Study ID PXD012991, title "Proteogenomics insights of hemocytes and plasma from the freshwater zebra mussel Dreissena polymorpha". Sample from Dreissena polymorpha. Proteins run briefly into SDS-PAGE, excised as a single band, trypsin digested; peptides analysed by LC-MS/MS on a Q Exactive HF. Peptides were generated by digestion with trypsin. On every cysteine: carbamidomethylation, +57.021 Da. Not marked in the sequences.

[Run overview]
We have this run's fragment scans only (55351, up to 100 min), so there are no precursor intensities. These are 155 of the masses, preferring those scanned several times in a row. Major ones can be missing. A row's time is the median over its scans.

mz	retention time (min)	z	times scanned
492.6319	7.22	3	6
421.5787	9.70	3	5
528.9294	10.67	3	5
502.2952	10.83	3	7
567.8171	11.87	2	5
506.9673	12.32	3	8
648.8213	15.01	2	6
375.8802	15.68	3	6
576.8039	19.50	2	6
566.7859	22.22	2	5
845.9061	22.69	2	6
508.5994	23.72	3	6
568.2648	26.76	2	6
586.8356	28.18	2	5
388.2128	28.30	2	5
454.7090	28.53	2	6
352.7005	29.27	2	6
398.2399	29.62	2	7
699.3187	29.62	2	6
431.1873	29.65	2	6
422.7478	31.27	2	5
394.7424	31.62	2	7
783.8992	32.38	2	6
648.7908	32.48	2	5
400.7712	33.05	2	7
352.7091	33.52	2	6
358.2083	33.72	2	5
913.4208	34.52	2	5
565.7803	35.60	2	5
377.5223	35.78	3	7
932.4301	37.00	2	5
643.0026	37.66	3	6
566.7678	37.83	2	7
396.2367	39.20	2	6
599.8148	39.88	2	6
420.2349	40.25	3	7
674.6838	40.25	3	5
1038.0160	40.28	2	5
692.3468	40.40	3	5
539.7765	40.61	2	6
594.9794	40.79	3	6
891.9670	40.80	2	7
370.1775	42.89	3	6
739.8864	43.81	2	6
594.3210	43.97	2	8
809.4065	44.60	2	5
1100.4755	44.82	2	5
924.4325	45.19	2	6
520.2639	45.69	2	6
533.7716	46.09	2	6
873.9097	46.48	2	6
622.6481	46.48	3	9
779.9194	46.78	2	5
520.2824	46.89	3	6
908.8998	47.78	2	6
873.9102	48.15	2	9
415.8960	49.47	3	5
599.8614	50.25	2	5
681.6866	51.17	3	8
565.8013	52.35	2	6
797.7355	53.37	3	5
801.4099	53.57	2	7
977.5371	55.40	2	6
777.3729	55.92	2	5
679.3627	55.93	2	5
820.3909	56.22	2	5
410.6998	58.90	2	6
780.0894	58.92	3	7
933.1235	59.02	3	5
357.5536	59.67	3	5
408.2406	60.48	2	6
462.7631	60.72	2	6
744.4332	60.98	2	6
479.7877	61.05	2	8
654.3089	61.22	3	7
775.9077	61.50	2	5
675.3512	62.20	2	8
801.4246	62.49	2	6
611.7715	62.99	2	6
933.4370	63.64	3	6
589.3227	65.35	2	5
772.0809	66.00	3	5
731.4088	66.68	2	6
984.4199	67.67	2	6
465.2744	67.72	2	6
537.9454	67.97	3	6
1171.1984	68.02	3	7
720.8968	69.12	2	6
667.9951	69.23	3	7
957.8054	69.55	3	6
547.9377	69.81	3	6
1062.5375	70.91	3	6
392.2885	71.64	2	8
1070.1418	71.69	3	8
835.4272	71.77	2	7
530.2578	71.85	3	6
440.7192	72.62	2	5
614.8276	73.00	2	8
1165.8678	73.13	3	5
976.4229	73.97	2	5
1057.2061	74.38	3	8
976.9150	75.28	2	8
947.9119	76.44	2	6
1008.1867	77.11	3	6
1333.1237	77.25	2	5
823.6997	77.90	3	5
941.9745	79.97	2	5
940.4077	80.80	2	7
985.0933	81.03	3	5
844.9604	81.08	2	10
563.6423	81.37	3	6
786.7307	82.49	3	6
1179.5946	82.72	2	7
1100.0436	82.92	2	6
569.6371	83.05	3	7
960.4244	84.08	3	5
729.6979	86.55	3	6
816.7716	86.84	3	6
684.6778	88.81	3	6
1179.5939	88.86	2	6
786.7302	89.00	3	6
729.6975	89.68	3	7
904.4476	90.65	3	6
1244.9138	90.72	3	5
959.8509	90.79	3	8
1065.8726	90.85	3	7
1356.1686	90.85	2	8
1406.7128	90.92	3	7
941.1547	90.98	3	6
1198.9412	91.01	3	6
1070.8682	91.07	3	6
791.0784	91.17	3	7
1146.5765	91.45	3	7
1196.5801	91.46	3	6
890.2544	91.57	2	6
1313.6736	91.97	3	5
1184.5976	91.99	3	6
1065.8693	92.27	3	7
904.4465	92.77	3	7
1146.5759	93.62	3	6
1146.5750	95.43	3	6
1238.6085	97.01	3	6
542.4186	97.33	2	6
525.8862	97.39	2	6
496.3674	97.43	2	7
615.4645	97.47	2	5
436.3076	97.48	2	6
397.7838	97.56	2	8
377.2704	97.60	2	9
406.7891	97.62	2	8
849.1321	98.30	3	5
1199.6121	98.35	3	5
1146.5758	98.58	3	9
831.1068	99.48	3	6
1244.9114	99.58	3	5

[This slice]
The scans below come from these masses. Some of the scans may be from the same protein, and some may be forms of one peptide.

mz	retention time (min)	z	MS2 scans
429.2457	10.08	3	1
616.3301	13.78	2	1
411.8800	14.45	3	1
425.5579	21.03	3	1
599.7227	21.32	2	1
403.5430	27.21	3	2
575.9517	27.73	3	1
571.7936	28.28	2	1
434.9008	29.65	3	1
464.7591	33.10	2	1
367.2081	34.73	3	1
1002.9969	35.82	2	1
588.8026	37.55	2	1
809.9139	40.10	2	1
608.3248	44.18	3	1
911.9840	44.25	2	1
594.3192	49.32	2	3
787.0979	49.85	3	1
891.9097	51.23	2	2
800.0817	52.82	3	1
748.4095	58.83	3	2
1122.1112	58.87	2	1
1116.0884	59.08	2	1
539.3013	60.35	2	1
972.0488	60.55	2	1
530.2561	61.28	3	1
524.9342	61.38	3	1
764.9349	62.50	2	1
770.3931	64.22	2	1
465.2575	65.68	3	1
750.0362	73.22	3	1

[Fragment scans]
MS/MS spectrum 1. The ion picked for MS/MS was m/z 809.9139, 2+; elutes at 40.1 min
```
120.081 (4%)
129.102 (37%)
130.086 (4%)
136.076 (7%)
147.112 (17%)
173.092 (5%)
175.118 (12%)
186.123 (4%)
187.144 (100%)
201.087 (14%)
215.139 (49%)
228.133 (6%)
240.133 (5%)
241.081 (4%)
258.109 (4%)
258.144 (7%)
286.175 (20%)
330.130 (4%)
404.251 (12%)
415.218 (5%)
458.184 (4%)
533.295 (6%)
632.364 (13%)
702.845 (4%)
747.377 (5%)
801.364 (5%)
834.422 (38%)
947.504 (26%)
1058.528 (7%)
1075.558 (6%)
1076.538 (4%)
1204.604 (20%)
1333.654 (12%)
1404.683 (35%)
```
Candidate: TIAEEQLSDVEKEK (prob. 0.99)
Explained peaks: y1 +K 147.112, y3 +KE 404.251, y4 +E 533.295, y5 +V 632.364, y7 +SD 834.422, y8 +L 947.504, y9 +Q 1075.558, y10 +E 1204.604, y11 +E 1333.654, y12 +A 1404.683, y12++ 702.845, b2 +TI 215.139, b3 +A 286.175, b4 +E 415.218, y1-H2O 129.102, y1-NH3 130.086, y2-H2O 258.144, y9-NH3 1058.528, a2 187.144, int(AE-CO) 173.092, int(AE) 201.087, int(EQ) 258.109, int(AEE) 330.130, int(AEEQ) 458.184

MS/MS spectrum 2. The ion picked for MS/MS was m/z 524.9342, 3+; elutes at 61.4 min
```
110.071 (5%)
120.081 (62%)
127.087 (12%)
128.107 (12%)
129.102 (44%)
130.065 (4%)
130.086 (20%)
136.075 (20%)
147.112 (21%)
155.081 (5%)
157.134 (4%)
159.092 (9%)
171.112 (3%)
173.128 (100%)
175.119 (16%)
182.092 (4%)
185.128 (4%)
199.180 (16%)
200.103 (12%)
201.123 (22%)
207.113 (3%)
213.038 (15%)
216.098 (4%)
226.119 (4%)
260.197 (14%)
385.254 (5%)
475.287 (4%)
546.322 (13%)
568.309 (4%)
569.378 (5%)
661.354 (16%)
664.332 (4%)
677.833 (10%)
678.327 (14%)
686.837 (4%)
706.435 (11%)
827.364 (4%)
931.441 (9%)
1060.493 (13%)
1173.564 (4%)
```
Candidate: TVQAIETFDASQLK + a sodium ion in place of a proton (+21.982 Da) (site open) (prob. 0.90)
Explained peaks: y1 +K 147.112, y2 +L 260.197, y4 +SQ 475.287, y5 +A 546.322, y6 +D 661.354, y9 +E(+21.98)TF 1060.493, y10 +I 1173.564, y12++ +QA 686.837, b2 +TV 201.123, b6 664.332, y1-H2O 129.102, y1-NH3 130.086, y12-H2O++ 677.833, y12-NH3++ 678.327, a2 173.128, int(AI-CO) 157.134, int(AI) 185.128, int(QA) 200.103, int(SQ) 216.098, imm. F 120.081

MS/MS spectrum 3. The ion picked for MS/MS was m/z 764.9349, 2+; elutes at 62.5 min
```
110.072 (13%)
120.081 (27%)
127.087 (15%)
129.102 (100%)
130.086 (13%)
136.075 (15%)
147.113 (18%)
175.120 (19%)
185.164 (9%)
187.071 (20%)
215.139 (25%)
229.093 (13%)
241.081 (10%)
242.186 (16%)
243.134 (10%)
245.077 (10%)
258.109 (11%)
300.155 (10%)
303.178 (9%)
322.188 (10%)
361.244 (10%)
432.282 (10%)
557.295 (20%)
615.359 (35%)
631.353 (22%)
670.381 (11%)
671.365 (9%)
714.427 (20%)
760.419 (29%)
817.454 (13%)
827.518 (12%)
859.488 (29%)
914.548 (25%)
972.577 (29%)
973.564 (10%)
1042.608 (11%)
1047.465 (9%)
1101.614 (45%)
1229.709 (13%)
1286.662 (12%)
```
Candidate: DALKEIVAQEATLK (prob. 0.99)
Explained peaks: y1 +K 147.113, y3 +TL 361.244, y4 +A 432.282, y7 +AQE 760.419, y8 +V 859.488, y9 +I 972.577, y10 +E 1101.614, y11 +K 1229.709, y11++ 615.359, b2 +DA 187.071, b3 +L 300.155, b5 +KE 557.295, b6 +I 670.381, y1-H2O 129.102, y1-NH3 130.086, y2-H2O 242.186, int(TL) 215.139, int(EI) 243.134, int(QE) 258.109

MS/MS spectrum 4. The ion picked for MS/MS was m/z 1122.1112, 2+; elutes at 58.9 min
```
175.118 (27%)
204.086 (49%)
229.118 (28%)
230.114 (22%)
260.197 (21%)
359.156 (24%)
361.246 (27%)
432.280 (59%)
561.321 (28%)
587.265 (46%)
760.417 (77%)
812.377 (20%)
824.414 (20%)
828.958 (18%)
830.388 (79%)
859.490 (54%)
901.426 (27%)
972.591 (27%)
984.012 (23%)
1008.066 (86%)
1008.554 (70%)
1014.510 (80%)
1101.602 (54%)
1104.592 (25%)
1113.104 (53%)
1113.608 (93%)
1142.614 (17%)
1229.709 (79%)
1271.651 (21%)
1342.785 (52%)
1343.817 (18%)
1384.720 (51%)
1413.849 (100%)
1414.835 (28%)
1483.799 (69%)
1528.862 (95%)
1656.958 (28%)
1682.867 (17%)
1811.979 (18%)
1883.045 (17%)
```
Compared with scan 3, the neutral mass is about 714.35 Da heavier. The peaks in common include scan 3's y3, y4, y7, y8, y9, y10 and y11. Shifted by that mass: that scan's b2 to 901.426 (b8 here), b3 to 1014.510 (b9 here), b5 to 1271.651 (b11 here), b6 to 1384.720 (b12 here).
Candidate: VETQEKDALKEIVAQEATLK (prob. 0.99)
Explained peaks: y2 +LK 260.197, y3 +T 361.246, y4 +A 432.280, y5 +E 561.321, y7 +AQ 760.417, y8 +V 859.490, y9 +I 972.591, y10 +E 1101.602, y11 +K 1229.709, y12 +L 1342.785, y13 +A 1413.849, y14 +D 1528.862, y15 +K 1656.958, y18++ +TQE 1008.066, b2 +VE 229.118, b5 +TQE 587.265, b7 +KD 830.388, b8 +A 901.426, b9 +L 1014.510, b10 +K 1142.614, b11 +E 1271.651, b12 +I 1384.720, b13 +V 1483.799, b15 +AQ 1682.867, b7-H2O 812.377, b18-NH3++ 984.012, prec-H2O++ 1113.104, prec-NH3++ 1113.608, int(TQ) 230.114, int(ETQ) 359.156

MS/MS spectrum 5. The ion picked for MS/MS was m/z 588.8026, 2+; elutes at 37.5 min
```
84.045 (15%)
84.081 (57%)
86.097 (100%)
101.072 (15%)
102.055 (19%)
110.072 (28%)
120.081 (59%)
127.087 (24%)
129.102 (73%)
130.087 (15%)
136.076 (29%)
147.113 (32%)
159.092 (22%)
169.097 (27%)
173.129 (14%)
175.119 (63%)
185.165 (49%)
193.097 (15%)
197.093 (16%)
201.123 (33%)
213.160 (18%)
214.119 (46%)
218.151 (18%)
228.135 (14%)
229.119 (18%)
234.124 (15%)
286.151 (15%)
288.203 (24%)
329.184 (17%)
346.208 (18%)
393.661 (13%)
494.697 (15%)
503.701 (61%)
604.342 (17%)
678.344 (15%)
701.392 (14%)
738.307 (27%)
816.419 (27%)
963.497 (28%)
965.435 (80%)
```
Candidate: VNFDQNIQAK (prob. 0.99)
Explained peaks: y1 +K 147.113, y2 +A 218.151, y3 +Q 346.208, y6 +QNI 701.392, y7 +D 816.419, y8 +F 963.497, b2 +VN 214.119, y1-H2O 129.102, y1-NH3 130.087, y2-NH3 201.123, y3-NH3 329.184, b2-NH3 197.093, imm. Q-NH3 84.045, imm. K-NH3 84.081, imm. L/I 86.097, imm. Q 101.072, imm. F 120.081

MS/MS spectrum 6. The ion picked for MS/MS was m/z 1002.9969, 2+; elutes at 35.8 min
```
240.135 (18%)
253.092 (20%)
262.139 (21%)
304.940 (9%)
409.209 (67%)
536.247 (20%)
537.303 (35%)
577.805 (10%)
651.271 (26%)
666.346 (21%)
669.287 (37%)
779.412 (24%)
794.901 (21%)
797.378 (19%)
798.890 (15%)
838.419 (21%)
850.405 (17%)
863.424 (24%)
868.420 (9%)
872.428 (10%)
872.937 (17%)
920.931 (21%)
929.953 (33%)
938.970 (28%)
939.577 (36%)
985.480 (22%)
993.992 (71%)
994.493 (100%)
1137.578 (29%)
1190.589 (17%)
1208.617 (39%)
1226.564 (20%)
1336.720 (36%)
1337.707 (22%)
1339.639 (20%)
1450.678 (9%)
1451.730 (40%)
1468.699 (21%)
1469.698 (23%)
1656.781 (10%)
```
Candidate: ESISHDKATQELEKFDK (prob. 0.99)
Explained peaks: y2 +DK 262.139, y3 +F 409.209, y4 +K 537.303, y5 +E 666.346, y9 1137.578, y10 +A 1208.617, y11 +K 1336.720, y12 +D 1451.730, y13++ +H 794.901, y14++ +S 838.419, b6 669.287, b7 +K 797.378, b8 +A 868.420, b11 +TQE 1226.564, b12 +L 1339.639, b13 +E 1468.699, b14++ +K 798.890, b15++ +F 872.428, b16++ +D 929.953, y10-H2O 1190.589, b5-H2O 536.247, b6-H2O 651.271, b8-H2O 850.405, b13-H2O 1450.678, b15-H2O++ 863.424, b16-H2O++ 920.931, prec-H2O++ 993.992, prec-NH3++ 994.493, int(HD) 253.092, b15++ isotope 872.937, b13 isotope 1469.698

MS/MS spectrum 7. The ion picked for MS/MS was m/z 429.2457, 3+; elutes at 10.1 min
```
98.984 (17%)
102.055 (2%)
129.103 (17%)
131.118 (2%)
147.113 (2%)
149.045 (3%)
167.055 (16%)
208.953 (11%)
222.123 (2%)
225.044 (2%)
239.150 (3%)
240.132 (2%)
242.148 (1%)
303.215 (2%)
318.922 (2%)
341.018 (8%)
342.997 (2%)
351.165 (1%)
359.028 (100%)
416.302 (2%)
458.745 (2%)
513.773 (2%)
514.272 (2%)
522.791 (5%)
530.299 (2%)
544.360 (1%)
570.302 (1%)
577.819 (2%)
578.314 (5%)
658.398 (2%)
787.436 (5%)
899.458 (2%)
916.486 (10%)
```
Candidate: IQKEENQLRK (prob. 0.99)
Explained peaks: y1 +K 147.113, y2 +R 303.215, y3 +L 416.302, y4 +Q 544.360, y5 +N 658.398, y6 +E 787.436, y7 +E 916.486, y7++ 458.745, y8++ +K 522.791, b2 +IQ 242.148, b9++ 570.302, y1-H2O 129.103, y7-NH3 899.458, y8-NH3++ 514.272, y9-H2O++ 577.819, y9-NH3++ 578.314, imm. E 102.055

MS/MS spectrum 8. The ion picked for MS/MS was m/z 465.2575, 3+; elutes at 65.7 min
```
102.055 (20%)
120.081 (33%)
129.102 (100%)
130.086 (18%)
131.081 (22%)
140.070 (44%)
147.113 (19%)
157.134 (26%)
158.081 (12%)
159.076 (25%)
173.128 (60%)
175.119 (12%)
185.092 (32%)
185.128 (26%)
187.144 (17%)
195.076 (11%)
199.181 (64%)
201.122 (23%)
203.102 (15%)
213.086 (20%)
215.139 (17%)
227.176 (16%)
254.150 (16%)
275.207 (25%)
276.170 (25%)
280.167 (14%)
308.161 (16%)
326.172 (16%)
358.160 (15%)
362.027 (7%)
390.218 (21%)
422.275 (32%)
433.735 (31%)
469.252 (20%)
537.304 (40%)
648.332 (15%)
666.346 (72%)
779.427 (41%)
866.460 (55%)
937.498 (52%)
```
Candidate: ETLIASLEDFKK (prob. 0.99)
Explained peaks: y1 +K 147.113, y2 +K 275.207, y3 +F 422.275, y4 +D 537.304, y5 +E 666.346, y6 +L 779.427, y6++ 390.218, y7 +S 866.460, y7++ 433.735, y8 +A 937.498, y8++ 469.252, y1-H2O 129.102, y1-NH3 130.086, y5-H2O 648.332, b2-H2O 213.086, b3-H2O 326.172, a1 102.055, a2 203.102, int(AS-CO) 131.081, int(IA-CO) 157.134, int(AS) 159.076, int(SL-CO) 173.128, int(IA) 185.128, int(TL-CO) 187.144, int(LI-CO) 199.181, int(SL) 201.122, int(TL) 215.139, int(LI) 227.176, int(FK) 276.170, int(LED) 358.160, imm. F 120.081

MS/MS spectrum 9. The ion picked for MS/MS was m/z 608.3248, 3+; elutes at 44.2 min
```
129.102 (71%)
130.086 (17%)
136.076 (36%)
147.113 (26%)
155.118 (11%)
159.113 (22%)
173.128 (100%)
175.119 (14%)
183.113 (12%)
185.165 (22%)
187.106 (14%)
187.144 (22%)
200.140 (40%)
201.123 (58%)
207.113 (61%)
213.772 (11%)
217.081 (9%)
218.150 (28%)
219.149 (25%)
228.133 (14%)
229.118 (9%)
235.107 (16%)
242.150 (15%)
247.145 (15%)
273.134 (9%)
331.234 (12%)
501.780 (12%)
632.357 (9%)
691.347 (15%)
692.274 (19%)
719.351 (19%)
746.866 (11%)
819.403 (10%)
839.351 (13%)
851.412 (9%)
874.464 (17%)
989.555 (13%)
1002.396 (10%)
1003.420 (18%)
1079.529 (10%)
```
Candidate: SLIQTDYKNQTAELAK (prob. 0.99)
Explained peaks: y1 +K 147.113, y2 +A 218.150, y3 +L 331.234, y6 +TAE 632.357, y8 +NQ 874.464, y9++ +K 501.780, y12++ +TDY 691.347, b2 +SL 201.123, b13++ 746.866, y1-H2O 129.102, y1-NH3 130.086, y2-H2O 200.140, b2-H2O 183.113, a2 173.128, int(TD) 217.081, int(IQ) 242.150, imm. Y 136.076

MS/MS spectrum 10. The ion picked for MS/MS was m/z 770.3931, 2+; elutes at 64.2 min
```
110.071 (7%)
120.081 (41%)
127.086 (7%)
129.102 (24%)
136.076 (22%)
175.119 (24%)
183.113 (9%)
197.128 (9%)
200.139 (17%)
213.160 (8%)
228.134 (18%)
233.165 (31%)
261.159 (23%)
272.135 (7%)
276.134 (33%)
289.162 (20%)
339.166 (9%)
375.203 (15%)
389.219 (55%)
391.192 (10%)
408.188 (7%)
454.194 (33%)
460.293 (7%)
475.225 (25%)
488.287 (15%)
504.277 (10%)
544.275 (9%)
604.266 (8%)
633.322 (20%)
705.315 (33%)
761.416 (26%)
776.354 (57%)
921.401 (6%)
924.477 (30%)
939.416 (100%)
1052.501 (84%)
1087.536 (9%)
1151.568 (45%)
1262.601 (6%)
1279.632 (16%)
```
Candidate: IFQVLYATEGENR (prob. 0.99)
Explained peaks: y1 +R 175.119, y2 +N 289.162, y4 +GE 475.225, y5 +E 604.266, y6 +T 705.315, y7 +A 776.354, y8 +Y 939.416, y9 +L 1052.501, y10 +V 1151.568, y11 +Q 1279.632, b2 +IF 261.159, b3 +Q 389.219, b4 +V 488.287, y2-NH3 272.135, y8-H2O 921.401, y11-NH3 1262.601, a2 233.165, a4 460.293, int(QV-CO) 200.139, int(VL) 213.160, int(QV) 228.134, int(FQ) 276.134, int(FQV) 375.203, imm. F 120.081, imm. Y 136.076

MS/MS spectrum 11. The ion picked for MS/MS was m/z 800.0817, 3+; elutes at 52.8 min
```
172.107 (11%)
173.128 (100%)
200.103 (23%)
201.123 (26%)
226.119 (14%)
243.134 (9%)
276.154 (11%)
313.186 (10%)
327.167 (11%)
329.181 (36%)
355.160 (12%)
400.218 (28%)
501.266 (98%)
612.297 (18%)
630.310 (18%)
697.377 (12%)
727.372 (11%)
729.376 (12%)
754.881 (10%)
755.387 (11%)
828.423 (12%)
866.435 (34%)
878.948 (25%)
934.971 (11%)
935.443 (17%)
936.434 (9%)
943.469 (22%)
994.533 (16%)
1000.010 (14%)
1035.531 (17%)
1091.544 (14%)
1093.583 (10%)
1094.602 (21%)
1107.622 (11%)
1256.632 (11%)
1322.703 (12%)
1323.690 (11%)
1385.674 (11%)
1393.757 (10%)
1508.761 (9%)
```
Candidate: TVQAIETFDASQLKHVEPQEK (prob. 0.99)
Explained peaks: y2 +EK 276.154, y4 +PQ 501.266, y5 +E 630.310, y6 +V 729.376, y7 +H 866.435, y8 +K 994.533, y9 +L 1107.622, y11 +SQ 1322.703, y12 +A 1393.757, y12++ 697.377, y13 +D 1508.761, y13++ 754.881, y14++ +F 828.423, y15++ +T 878.948, y16++ +E 943.469, y17++ +I 1000.010, y18++ +A 1035.531, b2 +TV 201.123, b3 +Q 329.181, b4 +A 400.218, y5-H2O 612.297, a2 173.128, int(QA-CO) 172.107, int(QA) 200.103, int(PQ) 226.119, int(IE) 243.134, int(QAI) 313.186, int(EPQ) 355.160, y13++ isotope 755.387

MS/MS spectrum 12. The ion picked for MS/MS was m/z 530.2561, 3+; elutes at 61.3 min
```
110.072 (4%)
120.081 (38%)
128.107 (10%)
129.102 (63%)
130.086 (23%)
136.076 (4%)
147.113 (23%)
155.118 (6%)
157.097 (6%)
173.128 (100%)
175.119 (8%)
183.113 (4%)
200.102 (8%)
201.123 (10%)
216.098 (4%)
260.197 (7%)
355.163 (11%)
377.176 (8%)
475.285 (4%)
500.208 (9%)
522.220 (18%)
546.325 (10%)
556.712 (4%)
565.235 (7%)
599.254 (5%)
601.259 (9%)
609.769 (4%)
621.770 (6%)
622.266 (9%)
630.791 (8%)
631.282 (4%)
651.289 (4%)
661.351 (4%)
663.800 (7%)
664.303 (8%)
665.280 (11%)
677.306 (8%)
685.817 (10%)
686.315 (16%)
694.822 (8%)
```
Against scan 2, this peptide measures about 15.97 Da heavier. The peaks in common include that scan's b2, y1, y2, y4, y5 and y6. Moved by the same mass, divided by the ion's charge: scan 2's y12++ to 694.822.
Candidate: TVQAIETFDASQLK, carrying a calcium ion in place of two protons (+37.947 Da) at an undetermined site (prob. 0.90)
Explained peaks: y1 +K 147.113, y2 +L 260.197, y4 +SQ 475.285, y5 +A 546.325, y6 +D 661.351, y11++ 630.791, y12++ +Q 694.822, b2 +TV 201.123, y1-H2O 129.102, y1-NH3 130.086, y12-H2O++ 685.817, y12-NH3++ 686.315, b2-H2O 183.113, a2 173.128, int(QA) 200.102, int(SQ) 216.098, imm. F 120.081

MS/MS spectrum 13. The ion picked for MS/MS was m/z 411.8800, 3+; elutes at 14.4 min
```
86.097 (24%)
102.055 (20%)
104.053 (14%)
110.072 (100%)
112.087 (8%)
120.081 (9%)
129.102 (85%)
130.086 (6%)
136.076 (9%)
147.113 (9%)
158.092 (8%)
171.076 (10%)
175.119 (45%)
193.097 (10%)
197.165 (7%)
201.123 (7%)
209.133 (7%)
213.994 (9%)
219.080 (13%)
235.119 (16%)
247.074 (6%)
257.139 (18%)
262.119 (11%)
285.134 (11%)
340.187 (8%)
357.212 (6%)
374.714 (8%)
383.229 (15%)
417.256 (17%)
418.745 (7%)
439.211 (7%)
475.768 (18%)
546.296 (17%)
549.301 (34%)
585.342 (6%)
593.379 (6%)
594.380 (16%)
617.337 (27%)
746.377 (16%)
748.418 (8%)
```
Candidate: KLDMEAENKR (prob. 0.99)
Explained peaks: y1 +R 175.119, y3 +NK 417.256, y3++ 209.133, y4 +E 546.296, y5 +A 617.337, y6 +E 746.377, y7++ +M 439.211, b3 +KLD 357.212, y1-NH3 158.092, b3-NH3 340.187, imm. L/I 86.097, imm. E 102.055, imm. M 104.053, imm. R-NH3 112.087

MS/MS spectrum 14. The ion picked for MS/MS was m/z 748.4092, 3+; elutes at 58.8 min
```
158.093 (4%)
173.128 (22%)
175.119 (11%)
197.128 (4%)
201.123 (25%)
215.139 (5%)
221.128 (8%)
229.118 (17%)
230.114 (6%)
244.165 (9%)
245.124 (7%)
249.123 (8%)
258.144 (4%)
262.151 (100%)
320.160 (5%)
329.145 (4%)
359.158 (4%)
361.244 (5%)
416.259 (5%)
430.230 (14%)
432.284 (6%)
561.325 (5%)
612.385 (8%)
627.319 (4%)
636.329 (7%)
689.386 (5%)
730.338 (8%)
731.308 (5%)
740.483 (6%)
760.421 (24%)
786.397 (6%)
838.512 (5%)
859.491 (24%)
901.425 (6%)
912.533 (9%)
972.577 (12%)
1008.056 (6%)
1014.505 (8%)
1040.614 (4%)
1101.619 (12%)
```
The same neutral mass as scan 4, in a different charge state and at about the same time. Shared peaks include scan 4's y3, y4, y5, y7, y8, y9, y10 and y18++.
Candidate: VETQEKDALKEIVAQEATLK (prob. 0.99)
Explained peaks: y3 +TLK 361.244, y4 +A 432.284, y5 +E 561.325, y6 +Q 689.386, y7 +A 760.421, y8 +V 859.491, y9 +I 972.577, y10 +E 1101.619, y18++ 1008.056, b2 +VE 229.118, b8 901.425, b9 +L 1014.505, b11++ +KE 636.329, b11-H2O++ 627.319, a2 201.123, int(AQE) 329.145, int(ETQ) 359.158

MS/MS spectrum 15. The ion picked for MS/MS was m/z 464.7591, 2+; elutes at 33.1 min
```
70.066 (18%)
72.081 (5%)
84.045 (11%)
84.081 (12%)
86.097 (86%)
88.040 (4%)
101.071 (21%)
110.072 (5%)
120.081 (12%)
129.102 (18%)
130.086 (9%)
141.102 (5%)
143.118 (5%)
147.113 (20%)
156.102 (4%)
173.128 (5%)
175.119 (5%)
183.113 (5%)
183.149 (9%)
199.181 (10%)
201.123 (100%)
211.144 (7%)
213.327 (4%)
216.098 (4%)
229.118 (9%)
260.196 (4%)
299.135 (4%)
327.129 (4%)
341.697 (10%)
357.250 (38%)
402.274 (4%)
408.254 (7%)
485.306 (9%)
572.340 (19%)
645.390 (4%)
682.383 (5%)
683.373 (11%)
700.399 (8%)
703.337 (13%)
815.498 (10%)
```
Candidate: DIQSGAPLK (prob. 0.99)
Explained peaks: y1 +K 147.113, y2 +L 260.196, y3 +P 357.250, y5 +GA 485.306, y6 +S 572.340, y7 +Q 700.399, b2 +DI 229.118, y1-H2O 129.102, y1-NH3 130.086, y7-H2O 682.383, y7-NH3 683.373, y7-H2O++ 341.697, a1 88.040, a2 201.123, int(PL-CO) 183.149, int(PL) 211.144, int(QS) 216.098, imm. P 70.066, imm. Q-NH3 84.045, imm. K-NH3 84.081, imm. L/I 86.097, imm. Q 101.071

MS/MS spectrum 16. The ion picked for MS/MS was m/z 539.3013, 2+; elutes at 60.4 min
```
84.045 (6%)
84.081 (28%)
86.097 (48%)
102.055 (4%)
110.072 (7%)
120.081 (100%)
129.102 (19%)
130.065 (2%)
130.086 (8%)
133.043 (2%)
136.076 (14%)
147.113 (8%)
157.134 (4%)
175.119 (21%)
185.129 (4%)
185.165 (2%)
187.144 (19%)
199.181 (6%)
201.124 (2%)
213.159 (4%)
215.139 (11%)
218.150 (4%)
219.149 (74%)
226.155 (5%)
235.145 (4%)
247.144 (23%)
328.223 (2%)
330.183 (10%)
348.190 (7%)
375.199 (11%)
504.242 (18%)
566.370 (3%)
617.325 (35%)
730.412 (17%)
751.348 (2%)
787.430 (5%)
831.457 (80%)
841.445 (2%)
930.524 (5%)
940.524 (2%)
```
Candidate: FVTLLEAER (prob. 0.99)
Explained peaks: y1 +R 175.119, y3 +AE 375.199, y4 +E 504.242, y5 +L 617.325, y6 +L 730.412, y7 +T 831.457, y8 +V 930.524, b2 +FV 247.144, b3 +T 348.190, b3-H2O 330.183, a2 219.149, int(TL-CO) 187.144, int(VT) 201.124, int(TL) 215.139, int(TLL) 328.223, imm. E-H2O 84.045, imm. L/I 86.097, imm. E 102.055, imm. F 120.081

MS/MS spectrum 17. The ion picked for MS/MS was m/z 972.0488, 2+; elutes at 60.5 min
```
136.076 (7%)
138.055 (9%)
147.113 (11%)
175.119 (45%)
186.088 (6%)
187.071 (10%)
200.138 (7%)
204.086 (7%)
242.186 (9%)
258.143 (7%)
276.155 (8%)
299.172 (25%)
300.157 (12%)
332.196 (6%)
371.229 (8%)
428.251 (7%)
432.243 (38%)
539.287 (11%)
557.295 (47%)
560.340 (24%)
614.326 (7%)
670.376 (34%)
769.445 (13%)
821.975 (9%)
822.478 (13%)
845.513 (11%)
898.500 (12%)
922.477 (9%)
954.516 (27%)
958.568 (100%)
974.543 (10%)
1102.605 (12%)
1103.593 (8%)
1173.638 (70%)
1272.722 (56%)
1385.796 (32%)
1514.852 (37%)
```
Candidate: DALKEIVAQEATLKGVEK as its M+1 isotope (prob. 0.99)
Explained peaks: y1 +K 147.113, y2 +E 276.155, y4 +GV 432.243, y5 +K 560.340, y8 +ATL 845.513, y9 +E 974.543, y10 +Q 1102.605, y11 +A 1173.638, y12 +V 1272.722, y13 +I 1385.796, y14 +E 1514.852, y15++ +K 821.975, b2 +DA 187.071, b3 +L 300.157, b4 +K 428.251, b5 +E 557.295, b6 +I 670.376, b7 +V 769.445, b17++ 898.500, y2-H2O 258.143, b5-H2O 539.287, b8-H2O 822.478, int(LK) 242.186, int(VAQ) 299.172, int(LKE) 371.229

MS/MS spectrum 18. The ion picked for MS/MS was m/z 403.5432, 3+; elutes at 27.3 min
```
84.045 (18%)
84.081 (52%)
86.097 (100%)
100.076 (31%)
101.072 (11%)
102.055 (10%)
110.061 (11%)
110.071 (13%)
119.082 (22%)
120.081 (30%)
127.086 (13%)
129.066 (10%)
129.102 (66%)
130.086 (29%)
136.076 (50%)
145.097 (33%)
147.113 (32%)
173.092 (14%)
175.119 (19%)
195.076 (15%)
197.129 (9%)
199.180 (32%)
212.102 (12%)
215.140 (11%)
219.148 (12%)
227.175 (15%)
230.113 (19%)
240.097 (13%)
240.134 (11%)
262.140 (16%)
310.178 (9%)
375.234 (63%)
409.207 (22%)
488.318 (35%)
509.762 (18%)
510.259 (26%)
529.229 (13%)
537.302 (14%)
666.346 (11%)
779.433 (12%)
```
Against scan 6, the neutral mass is about 796.37 Da lighter. The peaks in common include scan 6's y2, y3, y4 and y5.
Candidate: ATQELEKFDK (prob. 0.99)
Explained peaks: y1 +K 147.113, y2 +D 262.140, y3 +F 409.207, y4 +K 537.302, y5 +E 666.346, y6 +L 779.433, b2 +AT 173.092, y1-H2O 129.102, y1-NH3 130.086, y8-H2O++ 509.762, y8-NH3++ 510.259, a2 145.097, imm. E-H2O 84.045, imm. K-NH3 84.081, imm. L/I 86.097, imm. Q 101.072, imm. E 102.055, imm. F 120.081

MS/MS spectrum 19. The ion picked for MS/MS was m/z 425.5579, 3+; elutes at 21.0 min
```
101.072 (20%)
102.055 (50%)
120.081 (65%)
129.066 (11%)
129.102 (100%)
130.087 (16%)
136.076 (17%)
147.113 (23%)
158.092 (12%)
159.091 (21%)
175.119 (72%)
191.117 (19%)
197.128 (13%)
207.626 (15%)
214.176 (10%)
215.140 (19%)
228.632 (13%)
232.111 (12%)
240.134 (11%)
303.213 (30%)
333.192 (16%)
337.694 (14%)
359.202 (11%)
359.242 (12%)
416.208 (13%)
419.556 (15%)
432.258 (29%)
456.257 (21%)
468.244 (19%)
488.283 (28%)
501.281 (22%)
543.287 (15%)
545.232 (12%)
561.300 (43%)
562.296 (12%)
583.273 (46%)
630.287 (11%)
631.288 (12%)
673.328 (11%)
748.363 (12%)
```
Candidate: ELKDDIEEKR (prob. 0.99)
Explained peaks: y1 +R 175.119, y2 +K 303.213, y3 +E 432.258, y4 +E 561.300, y5++ +I 337.694, y1-NH3 158.092, y3-H2O++ 207.626, y4-H2O 543.287, b4-H2O 468.244, b5-H2O 583.273, a1 102.055, a2 215.140, prec-H2O+++ 419.556
Likely co-fragmented peptide: GSREDKIEALR/3 at m/z 425.23, with y3 359.242, y4 488.283, b5 545.232, b6 673.328

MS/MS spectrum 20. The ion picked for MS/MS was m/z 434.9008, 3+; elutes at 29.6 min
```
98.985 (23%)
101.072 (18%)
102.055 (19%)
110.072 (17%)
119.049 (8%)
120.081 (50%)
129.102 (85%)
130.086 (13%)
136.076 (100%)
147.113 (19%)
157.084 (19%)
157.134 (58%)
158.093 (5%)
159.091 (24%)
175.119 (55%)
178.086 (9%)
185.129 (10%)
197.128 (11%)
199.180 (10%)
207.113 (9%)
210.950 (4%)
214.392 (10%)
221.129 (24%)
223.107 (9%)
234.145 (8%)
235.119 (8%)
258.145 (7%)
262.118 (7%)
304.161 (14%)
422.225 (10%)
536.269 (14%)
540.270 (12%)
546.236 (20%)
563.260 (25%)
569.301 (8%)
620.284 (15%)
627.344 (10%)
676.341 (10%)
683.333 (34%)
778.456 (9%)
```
Candidate: KLQQELQMER (prob. 0.90)
Explained peaks: y1 +R 175.119, y2 +E 304.161, y4 +QM 563.260, y5 +L 676.341, b5 627.344, y1-NH3 158.093, y4-NH3 546.236, imm. Q 101.072, imm. E 102.055

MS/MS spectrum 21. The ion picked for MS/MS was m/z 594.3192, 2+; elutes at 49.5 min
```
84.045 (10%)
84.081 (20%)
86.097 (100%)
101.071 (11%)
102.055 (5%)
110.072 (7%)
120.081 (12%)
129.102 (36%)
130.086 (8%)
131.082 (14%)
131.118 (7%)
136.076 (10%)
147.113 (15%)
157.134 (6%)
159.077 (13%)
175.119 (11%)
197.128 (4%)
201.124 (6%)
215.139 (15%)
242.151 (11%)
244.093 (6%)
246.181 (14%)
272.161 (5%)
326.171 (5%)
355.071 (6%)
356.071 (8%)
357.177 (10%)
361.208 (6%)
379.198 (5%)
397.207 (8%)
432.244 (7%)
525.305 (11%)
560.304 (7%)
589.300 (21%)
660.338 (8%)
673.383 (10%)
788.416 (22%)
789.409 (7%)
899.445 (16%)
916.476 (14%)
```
Candidate: SAIQDLQADVK (prob. 0.99)
Explained peaks: y1 +K 147.113, y2 +V 246.181, y3 +D 361.208, y4 +A 432.244, y5 +Q 560.304, y6 +L 673.383, y7 +D 788.416, y8 +Q 916.476, b2 +SA 159.077, b3 +I 272.161, y1-H2O 129.102, y1-NH3 130.086, y8-NH3 899.445, a2 131.082, int(IQ) 242.151, int(QD) 244.093, int(IQD) 357.177, imm. Q-NH3 84.045, imm. K-NH3 84.081, imm. L/I 86.097, imm. Q 101.071

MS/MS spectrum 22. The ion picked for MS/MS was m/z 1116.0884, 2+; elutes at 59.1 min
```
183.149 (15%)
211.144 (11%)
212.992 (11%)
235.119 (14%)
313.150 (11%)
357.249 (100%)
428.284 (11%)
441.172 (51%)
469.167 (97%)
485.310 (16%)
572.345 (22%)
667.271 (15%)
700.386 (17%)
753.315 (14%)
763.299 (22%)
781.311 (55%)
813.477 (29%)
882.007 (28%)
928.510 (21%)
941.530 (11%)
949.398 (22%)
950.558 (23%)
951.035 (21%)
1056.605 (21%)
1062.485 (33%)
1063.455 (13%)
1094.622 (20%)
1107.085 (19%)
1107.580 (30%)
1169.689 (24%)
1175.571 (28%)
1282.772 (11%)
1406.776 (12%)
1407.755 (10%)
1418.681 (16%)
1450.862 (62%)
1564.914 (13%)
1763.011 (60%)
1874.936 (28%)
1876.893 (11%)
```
Relative to scan 15, this peptide measures about 1302.66 Da heavier. Recurring here: that scan's y3, y5 and y6.
Candidate: (+42.01)-SSDHPTNPALLKDIQSGAPLK (prob. 0.99)
Explained peaks: y3 +PLK 357.249, y4 +A 428.284, y5 +G 485.310, y6 +S 572.345, y8 +IQ 813.477, y9 +D 928.510, y10 +K 1056.605, y11 +L 1169.689, y12 +L 1282.772, y14 +PA 1450.862, y15 +N 1564.914, y17 +PT 1763.011, y17++ 882.007, b4 469.167, b6 +PT 667.271, b7 +N 781.311, b9 +PA 949.398, b10 +L 1062.485, b11 +L 1175.571, b13 +KD 1418.681, b18 1874.936, y18-H2O++ 941.530, b7-H2O 763.299, a4 441.172, a7 753.315, prec-H2O++ 1107.085, prec-NH3++ 1107.580, int(PL-CO) 183.149, int(PL) 211.144, int(HP) 235.119, int(PTN) 313.150

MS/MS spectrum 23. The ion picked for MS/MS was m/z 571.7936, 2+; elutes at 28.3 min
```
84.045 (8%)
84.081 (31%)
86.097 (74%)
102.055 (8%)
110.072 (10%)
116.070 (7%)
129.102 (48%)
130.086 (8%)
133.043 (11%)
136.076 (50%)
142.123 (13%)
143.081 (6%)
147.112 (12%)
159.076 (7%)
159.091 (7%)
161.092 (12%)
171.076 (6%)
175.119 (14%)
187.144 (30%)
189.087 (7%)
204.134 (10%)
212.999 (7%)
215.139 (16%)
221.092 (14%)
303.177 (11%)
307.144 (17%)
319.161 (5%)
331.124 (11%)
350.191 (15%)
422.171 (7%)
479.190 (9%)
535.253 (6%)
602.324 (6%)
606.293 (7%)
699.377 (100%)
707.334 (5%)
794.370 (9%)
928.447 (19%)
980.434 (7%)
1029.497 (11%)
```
Candidate: ITGGDPGLEQR (prob. 0.99)
Explained peaks: y1 +R 175.119, y2 +Q 303.177, y5 +GLE 602.324, y6 +P 699.377, y6++ 350.191, y9 +GGD 928.447, y10 +T 1029.497, b2 +IT 215.139, a2 187.144, int(TG) 159.076, int(TGGD) 331.124, imm. E-H2O 84.045, imm. L/I 86.097, imm. E 102.055
Likely co-fragmented peptide: YGESTALDCK/2 at m/z 572.25, with y1 147.112, b2 221.092, y2 307.144, y3 422.171, y4 535.253, y5 606.293, y6 707.334, y7 794.370, y9 980.434

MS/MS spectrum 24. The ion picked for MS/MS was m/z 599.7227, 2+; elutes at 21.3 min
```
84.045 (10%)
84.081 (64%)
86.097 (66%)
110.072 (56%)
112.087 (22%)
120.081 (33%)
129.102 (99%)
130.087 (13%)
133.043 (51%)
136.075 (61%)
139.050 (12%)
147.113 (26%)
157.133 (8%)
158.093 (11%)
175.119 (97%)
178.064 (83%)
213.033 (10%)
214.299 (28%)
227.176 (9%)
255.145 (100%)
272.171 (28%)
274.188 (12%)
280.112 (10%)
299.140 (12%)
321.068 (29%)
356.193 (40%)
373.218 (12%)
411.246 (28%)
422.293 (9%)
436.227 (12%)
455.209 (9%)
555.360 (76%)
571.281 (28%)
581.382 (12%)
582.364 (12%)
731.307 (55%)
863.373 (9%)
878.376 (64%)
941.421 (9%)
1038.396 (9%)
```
Candidate: CCFCCHVR (prob. 0.99)
Explained peaks: y1 +R 175.119, y2 +V 274.188, y3 +H 411.246, y4 +C 571.281, y5 +C 731.307, y6 +F 878.376, b2 +CC 321.068, y1-NH3 158.093, a1 133.043, imm. H 110.072, imm. R-NH3 112.087, imm. F 120.081

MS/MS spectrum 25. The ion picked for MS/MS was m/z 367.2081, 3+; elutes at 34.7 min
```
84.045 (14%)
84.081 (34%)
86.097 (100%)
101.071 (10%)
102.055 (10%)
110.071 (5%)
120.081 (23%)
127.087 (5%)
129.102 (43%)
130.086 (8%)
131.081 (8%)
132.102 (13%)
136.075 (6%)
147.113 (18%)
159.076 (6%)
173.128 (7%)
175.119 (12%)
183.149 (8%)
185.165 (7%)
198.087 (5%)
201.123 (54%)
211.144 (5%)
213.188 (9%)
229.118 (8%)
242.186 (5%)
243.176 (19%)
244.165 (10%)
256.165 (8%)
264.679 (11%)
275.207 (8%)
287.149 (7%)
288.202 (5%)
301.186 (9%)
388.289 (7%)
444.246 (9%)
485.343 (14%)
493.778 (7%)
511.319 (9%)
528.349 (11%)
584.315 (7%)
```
Candidate: unknown

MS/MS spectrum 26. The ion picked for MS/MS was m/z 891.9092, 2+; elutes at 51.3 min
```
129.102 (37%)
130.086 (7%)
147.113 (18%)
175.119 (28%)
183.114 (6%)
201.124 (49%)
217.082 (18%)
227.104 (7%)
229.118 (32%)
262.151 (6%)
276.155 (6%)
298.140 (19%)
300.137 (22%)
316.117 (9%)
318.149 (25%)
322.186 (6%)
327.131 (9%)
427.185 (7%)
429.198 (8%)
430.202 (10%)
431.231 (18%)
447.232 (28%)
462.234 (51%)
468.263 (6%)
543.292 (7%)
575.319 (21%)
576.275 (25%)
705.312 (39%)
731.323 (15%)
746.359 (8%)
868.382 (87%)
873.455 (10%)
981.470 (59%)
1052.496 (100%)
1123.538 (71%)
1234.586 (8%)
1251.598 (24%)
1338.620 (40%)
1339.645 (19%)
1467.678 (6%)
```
Candidate: DLSESQAALYEEGQSR (prob. 0.99)
Explained peaks: y1 +R 175.119, y2 +S 262.151, y4 +GQ 447.232, y5 +E 576.275, y6 +E 705.312, y7 +Y 868.382, y8 +L 981.470, y9 +A 1052.496, y10 +A 1123.538, y11 +Q 1251.598, y12 +S 1338.620, y13 +E 1467.678, b2 +DL 229.118, b7 731.323, y4-NH3 430.202, y11-NH3 1234.586, b3-H2O 298.140, b4-H2O 427.185, a2 201.124, int(SE) 217.082, int(EEG) 316.117

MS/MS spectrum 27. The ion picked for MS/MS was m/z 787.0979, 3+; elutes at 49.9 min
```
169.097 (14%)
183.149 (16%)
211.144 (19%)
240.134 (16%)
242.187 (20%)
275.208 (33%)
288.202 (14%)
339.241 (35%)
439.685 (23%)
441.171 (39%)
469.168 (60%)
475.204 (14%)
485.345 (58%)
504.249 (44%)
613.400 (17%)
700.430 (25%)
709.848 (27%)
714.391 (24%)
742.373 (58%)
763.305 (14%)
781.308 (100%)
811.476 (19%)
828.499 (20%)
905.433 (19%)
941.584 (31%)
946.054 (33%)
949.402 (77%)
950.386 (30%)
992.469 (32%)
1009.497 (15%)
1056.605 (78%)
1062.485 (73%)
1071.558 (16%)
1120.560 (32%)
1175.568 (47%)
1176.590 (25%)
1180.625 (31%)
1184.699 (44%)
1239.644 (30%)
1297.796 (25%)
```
Against scan 22, this peptide measures about 128.11 Da heavier. Shared peaks include scan 22's b4, b7, b9, b10 and b11. Moved by the same mass, divided by the ion's charge: scan 22's y8 to 941.584 (y9 here), y9 to 1056.605 (y10 here), y10 to 1184.699 (y11 here), y17++ to 946.054 (y18++ here).
Candidate: (+42.01)-SSDHPTNPALLKDIQSGAPLKK (prob. 0.90)
Explained peaks: y2 +KK 275.208, y4 +PL 485.345, y6 +GA 613.400, y7 +S 700.430, y8 +Q 828.499, y9 +I 941.584, y10 +D 1056.605, y11 +K 1184.699, y18++ 946.054, b4 469.168, b7 +PTN 781.308, b8++ +P 439.685, b9 +A 949.402, b9++ 475.204, b10 +L 1062.485, b11 +L 1175.568, b13++ +KD 709.848, b7-H2O 763.305, a4 441.171, int(PA) 169.097, int(PL-CO) 183.149, int(PL) 211.144, int(LK) 242.187, int(PLK) 339.241
Likely co-fragmented peptide: RLDEIDYSKPAAGQTPLPMEK/3 at m/z 787.07, with y4 504.249, b6 742.373, b7 905.433, b8 992.469, b9 1120.560, y12 1239.644

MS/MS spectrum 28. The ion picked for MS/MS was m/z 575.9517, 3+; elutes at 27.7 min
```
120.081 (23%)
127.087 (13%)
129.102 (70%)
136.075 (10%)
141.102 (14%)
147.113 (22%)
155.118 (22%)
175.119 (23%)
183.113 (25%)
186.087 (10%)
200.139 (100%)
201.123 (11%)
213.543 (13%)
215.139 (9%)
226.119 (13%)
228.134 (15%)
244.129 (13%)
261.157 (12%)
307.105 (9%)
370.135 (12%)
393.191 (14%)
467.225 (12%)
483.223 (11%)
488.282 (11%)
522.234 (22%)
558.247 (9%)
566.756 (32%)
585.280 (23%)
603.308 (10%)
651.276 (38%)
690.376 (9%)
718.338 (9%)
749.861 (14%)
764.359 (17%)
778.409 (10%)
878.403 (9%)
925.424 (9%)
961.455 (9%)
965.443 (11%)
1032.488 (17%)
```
Candidate: NIDTLHADKDDLNNK (prob. 0.99)
Explained peaks: y1 +K 147.113, y2 +N 261.157, y4 +LN 488.282, y5 +D 603.308, y6 +D 718.338, y8 +DK 961.455, y9 +A 1032.488, y10++ +H 585.280, y13++ +DTL 749.861, b2 +NI 228.134, y1-H2O 129.102, y2-NH3 244.129, a2 200.139, int(DTLH) 467.225

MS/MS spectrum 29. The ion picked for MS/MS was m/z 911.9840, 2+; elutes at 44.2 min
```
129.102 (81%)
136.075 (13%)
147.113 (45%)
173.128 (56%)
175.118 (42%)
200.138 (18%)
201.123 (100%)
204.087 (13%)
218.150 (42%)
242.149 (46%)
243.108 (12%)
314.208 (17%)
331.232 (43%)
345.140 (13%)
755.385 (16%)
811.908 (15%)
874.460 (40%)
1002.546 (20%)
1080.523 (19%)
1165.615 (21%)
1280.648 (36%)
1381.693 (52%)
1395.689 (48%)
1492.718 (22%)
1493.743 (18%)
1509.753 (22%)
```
Same neutral mass as scan 9, in a different charge state and at about the same time. Recurring here: scan 9's b2, y1, y2, y3 and y8.
Candidate: SLIQTDYKNQTAELAK (prob. 0.99)
Explained peaks: y1 +K 147.113, y2 +A 218.150, y3 +L 331.232, y8 874.460, y9 +K 1002.546, y10 +Y 1165.615, y11 +D 1280.648, y12 +T 1381.693, y13 +Q 1509.753, y13++ 755.385, b2 +SL 201.123, b3 +I 314.208, b13 1492.718, y1-H2O 129.102, y2-H2O 200.138, a2 173.128, int(IQ) 242.149, int(NQ) 243.108, int(QTD) 345.140, imm. Y 136.075

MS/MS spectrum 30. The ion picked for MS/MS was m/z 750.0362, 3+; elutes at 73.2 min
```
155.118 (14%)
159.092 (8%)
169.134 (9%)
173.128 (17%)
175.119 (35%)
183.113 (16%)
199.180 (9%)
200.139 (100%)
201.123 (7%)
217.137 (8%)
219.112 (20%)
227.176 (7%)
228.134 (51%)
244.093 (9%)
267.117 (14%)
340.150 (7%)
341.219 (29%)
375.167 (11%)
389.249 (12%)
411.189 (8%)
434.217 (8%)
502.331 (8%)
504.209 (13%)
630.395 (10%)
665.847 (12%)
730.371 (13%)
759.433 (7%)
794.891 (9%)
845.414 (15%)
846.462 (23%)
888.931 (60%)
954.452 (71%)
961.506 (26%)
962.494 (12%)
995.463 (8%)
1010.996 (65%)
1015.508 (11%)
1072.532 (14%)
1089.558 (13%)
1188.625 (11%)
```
Candidate: NILMSTEEANLEAIREMQR (prob. 0.90)
Explained peaks: y1 +R 175.119, y3 +MQ 434.217, y11++ 665.847, y12++ +E 730.371, y13++ +E 794.891, y14++ +T 845.414, y15++ +S 888.931, y16++ +M 954.452, y17++ +L 1010.996, b2 +NI 228.134, b3 +L 341.219, y8-NH3 1015.508, a2 200.139, int(IL-CO) 199.180, int(IL) 227.176

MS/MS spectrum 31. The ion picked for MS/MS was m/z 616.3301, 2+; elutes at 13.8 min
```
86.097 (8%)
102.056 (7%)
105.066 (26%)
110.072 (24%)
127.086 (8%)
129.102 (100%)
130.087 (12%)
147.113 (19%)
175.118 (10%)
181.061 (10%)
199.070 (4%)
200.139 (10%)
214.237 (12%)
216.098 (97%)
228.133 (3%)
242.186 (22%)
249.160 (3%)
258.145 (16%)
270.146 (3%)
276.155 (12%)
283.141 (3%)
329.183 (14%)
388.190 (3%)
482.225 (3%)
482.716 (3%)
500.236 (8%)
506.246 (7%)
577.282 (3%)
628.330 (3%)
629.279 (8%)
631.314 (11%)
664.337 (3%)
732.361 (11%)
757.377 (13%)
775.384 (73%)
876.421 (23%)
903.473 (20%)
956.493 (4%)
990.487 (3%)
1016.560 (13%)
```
Candidate: SQLKPTATEEK (prob. 0.99)
Explained peaks: y1 +K 147.113, y2 +E 276.155, y4 +TE 506.246, y5 +A 577.282, y7 +PT 775.384, y7++ 388.190, y8 +K 903.473, y9 +L 1016.560, b2 +SQ 216.098, b3 +L 329.183, b9 956.493, y1-H2O 129.102, y1-NH3 130.087, y2-H2O 258.145, y7-H2O 757.377, b2-NH3 199.070, int(LK) 242.186, int(PTA) 270.146, int(PTATE) 500.236, int(PTATEE) 629.279, imm. L/I 86.097, imm. E 102.056

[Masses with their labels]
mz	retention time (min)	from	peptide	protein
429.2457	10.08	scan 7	IQKEENQLRK	non-specific serine/threonine protein kinase (A0A9D3YCQ6)
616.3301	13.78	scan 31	SQLKPTATEEK	Thymosin beta (A0A9D4KH13)
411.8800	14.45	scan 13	KLDMEAENKR	non-specific serine/threonine protein kinase (A0A9D3YCQ6)
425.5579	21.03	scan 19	ELKDDIEEKR	non-specific serine/threonine protein kinase (A0A9D3YCQ6)
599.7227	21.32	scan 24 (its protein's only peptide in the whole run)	CCFCCHVR	Lysosomal-associated transmembrane protein 4A (A0A9D4ELZ8) (rests on one peptide)
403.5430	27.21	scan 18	ATQELEKFDK	Thymosin beta (A0A9D4KH13)
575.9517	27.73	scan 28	NIDTLHADKDDLNNK	a variant or close relative of non-specific serine/threonine protein kinase (A0A9D3YCQ6)
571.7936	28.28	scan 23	ITGGDPGLEQR	non-specific serine/threonine protein kinase (A0A9D3YCQ6)
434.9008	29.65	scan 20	KLQQELQMER	non-specific serine/threonine protein kinase (A0A9D3YCQ6)
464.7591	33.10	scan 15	DIQSGAPLK	Thymosin beta (A0A9D4KH13)
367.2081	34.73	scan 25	no label	-
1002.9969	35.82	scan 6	ESISHDKATQELEKFDK	Thymosin beta (A0A9D4KH13)
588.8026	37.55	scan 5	VNFDQNIQAK	non-specific serine/threonine protein kinase (A0A9D3YCQ6)
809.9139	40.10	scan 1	TIAEEQLSDVEKEK	non-specific serine/threonine protein kinase (A0A9D3YCQ6)
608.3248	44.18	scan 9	SLIQTDYKNQTAELAK	non-specific serine/threonine protein kinase (A0A9D3YCQ6)
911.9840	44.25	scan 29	SLIQTDYKNQTAELAK	non-specific serine/threonine protein kinase (A0A9D3YCQ6)
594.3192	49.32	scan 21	SAIQDLQADVK	non-specific serine/threonine protein kinase (A0A9D3YCQ6)
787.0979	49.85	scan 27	(+42.01)-SSDHPTNPALLKDIQSGAPLKK	Thymosin beta (A0A9D4KH13)
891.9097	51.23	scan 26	DLSESQAALYEEGQSR	non-specific serine/threonine protein kinase (A0A9D3YCQ6)
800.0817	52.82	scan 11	TVQAIETFDASQLKHVEPQEK	Thymosin beta (A0A9D4KH13)
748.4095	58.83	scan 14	VETQEKDALKEIVAQEATLK	Thymosin beta (A0A9D4KH13)
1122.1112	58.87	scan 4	VETQEKDALKEIVAQEATLK	Thymosin beta (A0A9D4KH13)
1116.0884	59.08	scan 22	(+42.01)-SSDHPTNPALLKDIQSGAPLK	Thymosin beta (A0A9D4KH13)
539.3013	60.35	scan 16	FVTLLEAER	non-specific serine/threonine protein kinase (A0A9D3YCQ6)
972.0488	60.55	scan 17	DALKEIVAQEATLKGVEK as its M+1 isotope	Thymosin beta (A0A9D4KH13)
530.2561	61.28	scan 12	TVQAIETFDASQLK plus a calcium ion in place of two protons (+37.947 Da), site not determined	Thymosin beta (A0A9D4KH13)
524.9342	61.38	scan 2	TVQAIETFDASQLK with a sodium ion in place of a proton (+21.982 Da) (unlocalised)	Thymosin beta (A0A9D4KH13)
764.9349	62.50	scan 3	DALKEIVAQEATLK	Thymosin beta (A0A9D4KH13)
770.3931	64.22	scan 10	IFQVLYATEGENR	non-specific serine/threonine protein kinase (A0A9D3YCQ6)
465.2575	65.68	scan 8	ETLIASLEDFKK	a variant or close relative of non-specific serine/threonine protein kinase (A0A9D3YCQ6)
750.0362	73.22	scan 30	NILMSTEEANLEAIREMQR	non-specific serine/threonine protein kinase (A0A9D3YCQ6)

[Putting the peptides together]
- Scans 1, 5, 7, 8, 9, 10, 13, 16, 19, 20, 21, 23, 26, 28, 29 and 30: 15 peptides of non-specific serine/threonine protein kinase (DPMN_085435, A0A9D3YCQ6) or of its close relatives.
- Scans 2, 3, 4, 6, 11, 12, 14, 15, 17, 18, 22, 27 and 31: 11 peptides of Thymosin beta (DPMN_113171, A0A9D4KH13). These scans cover residues 2-23, 43-63, 68-95 and 128-151 of its 182 residues.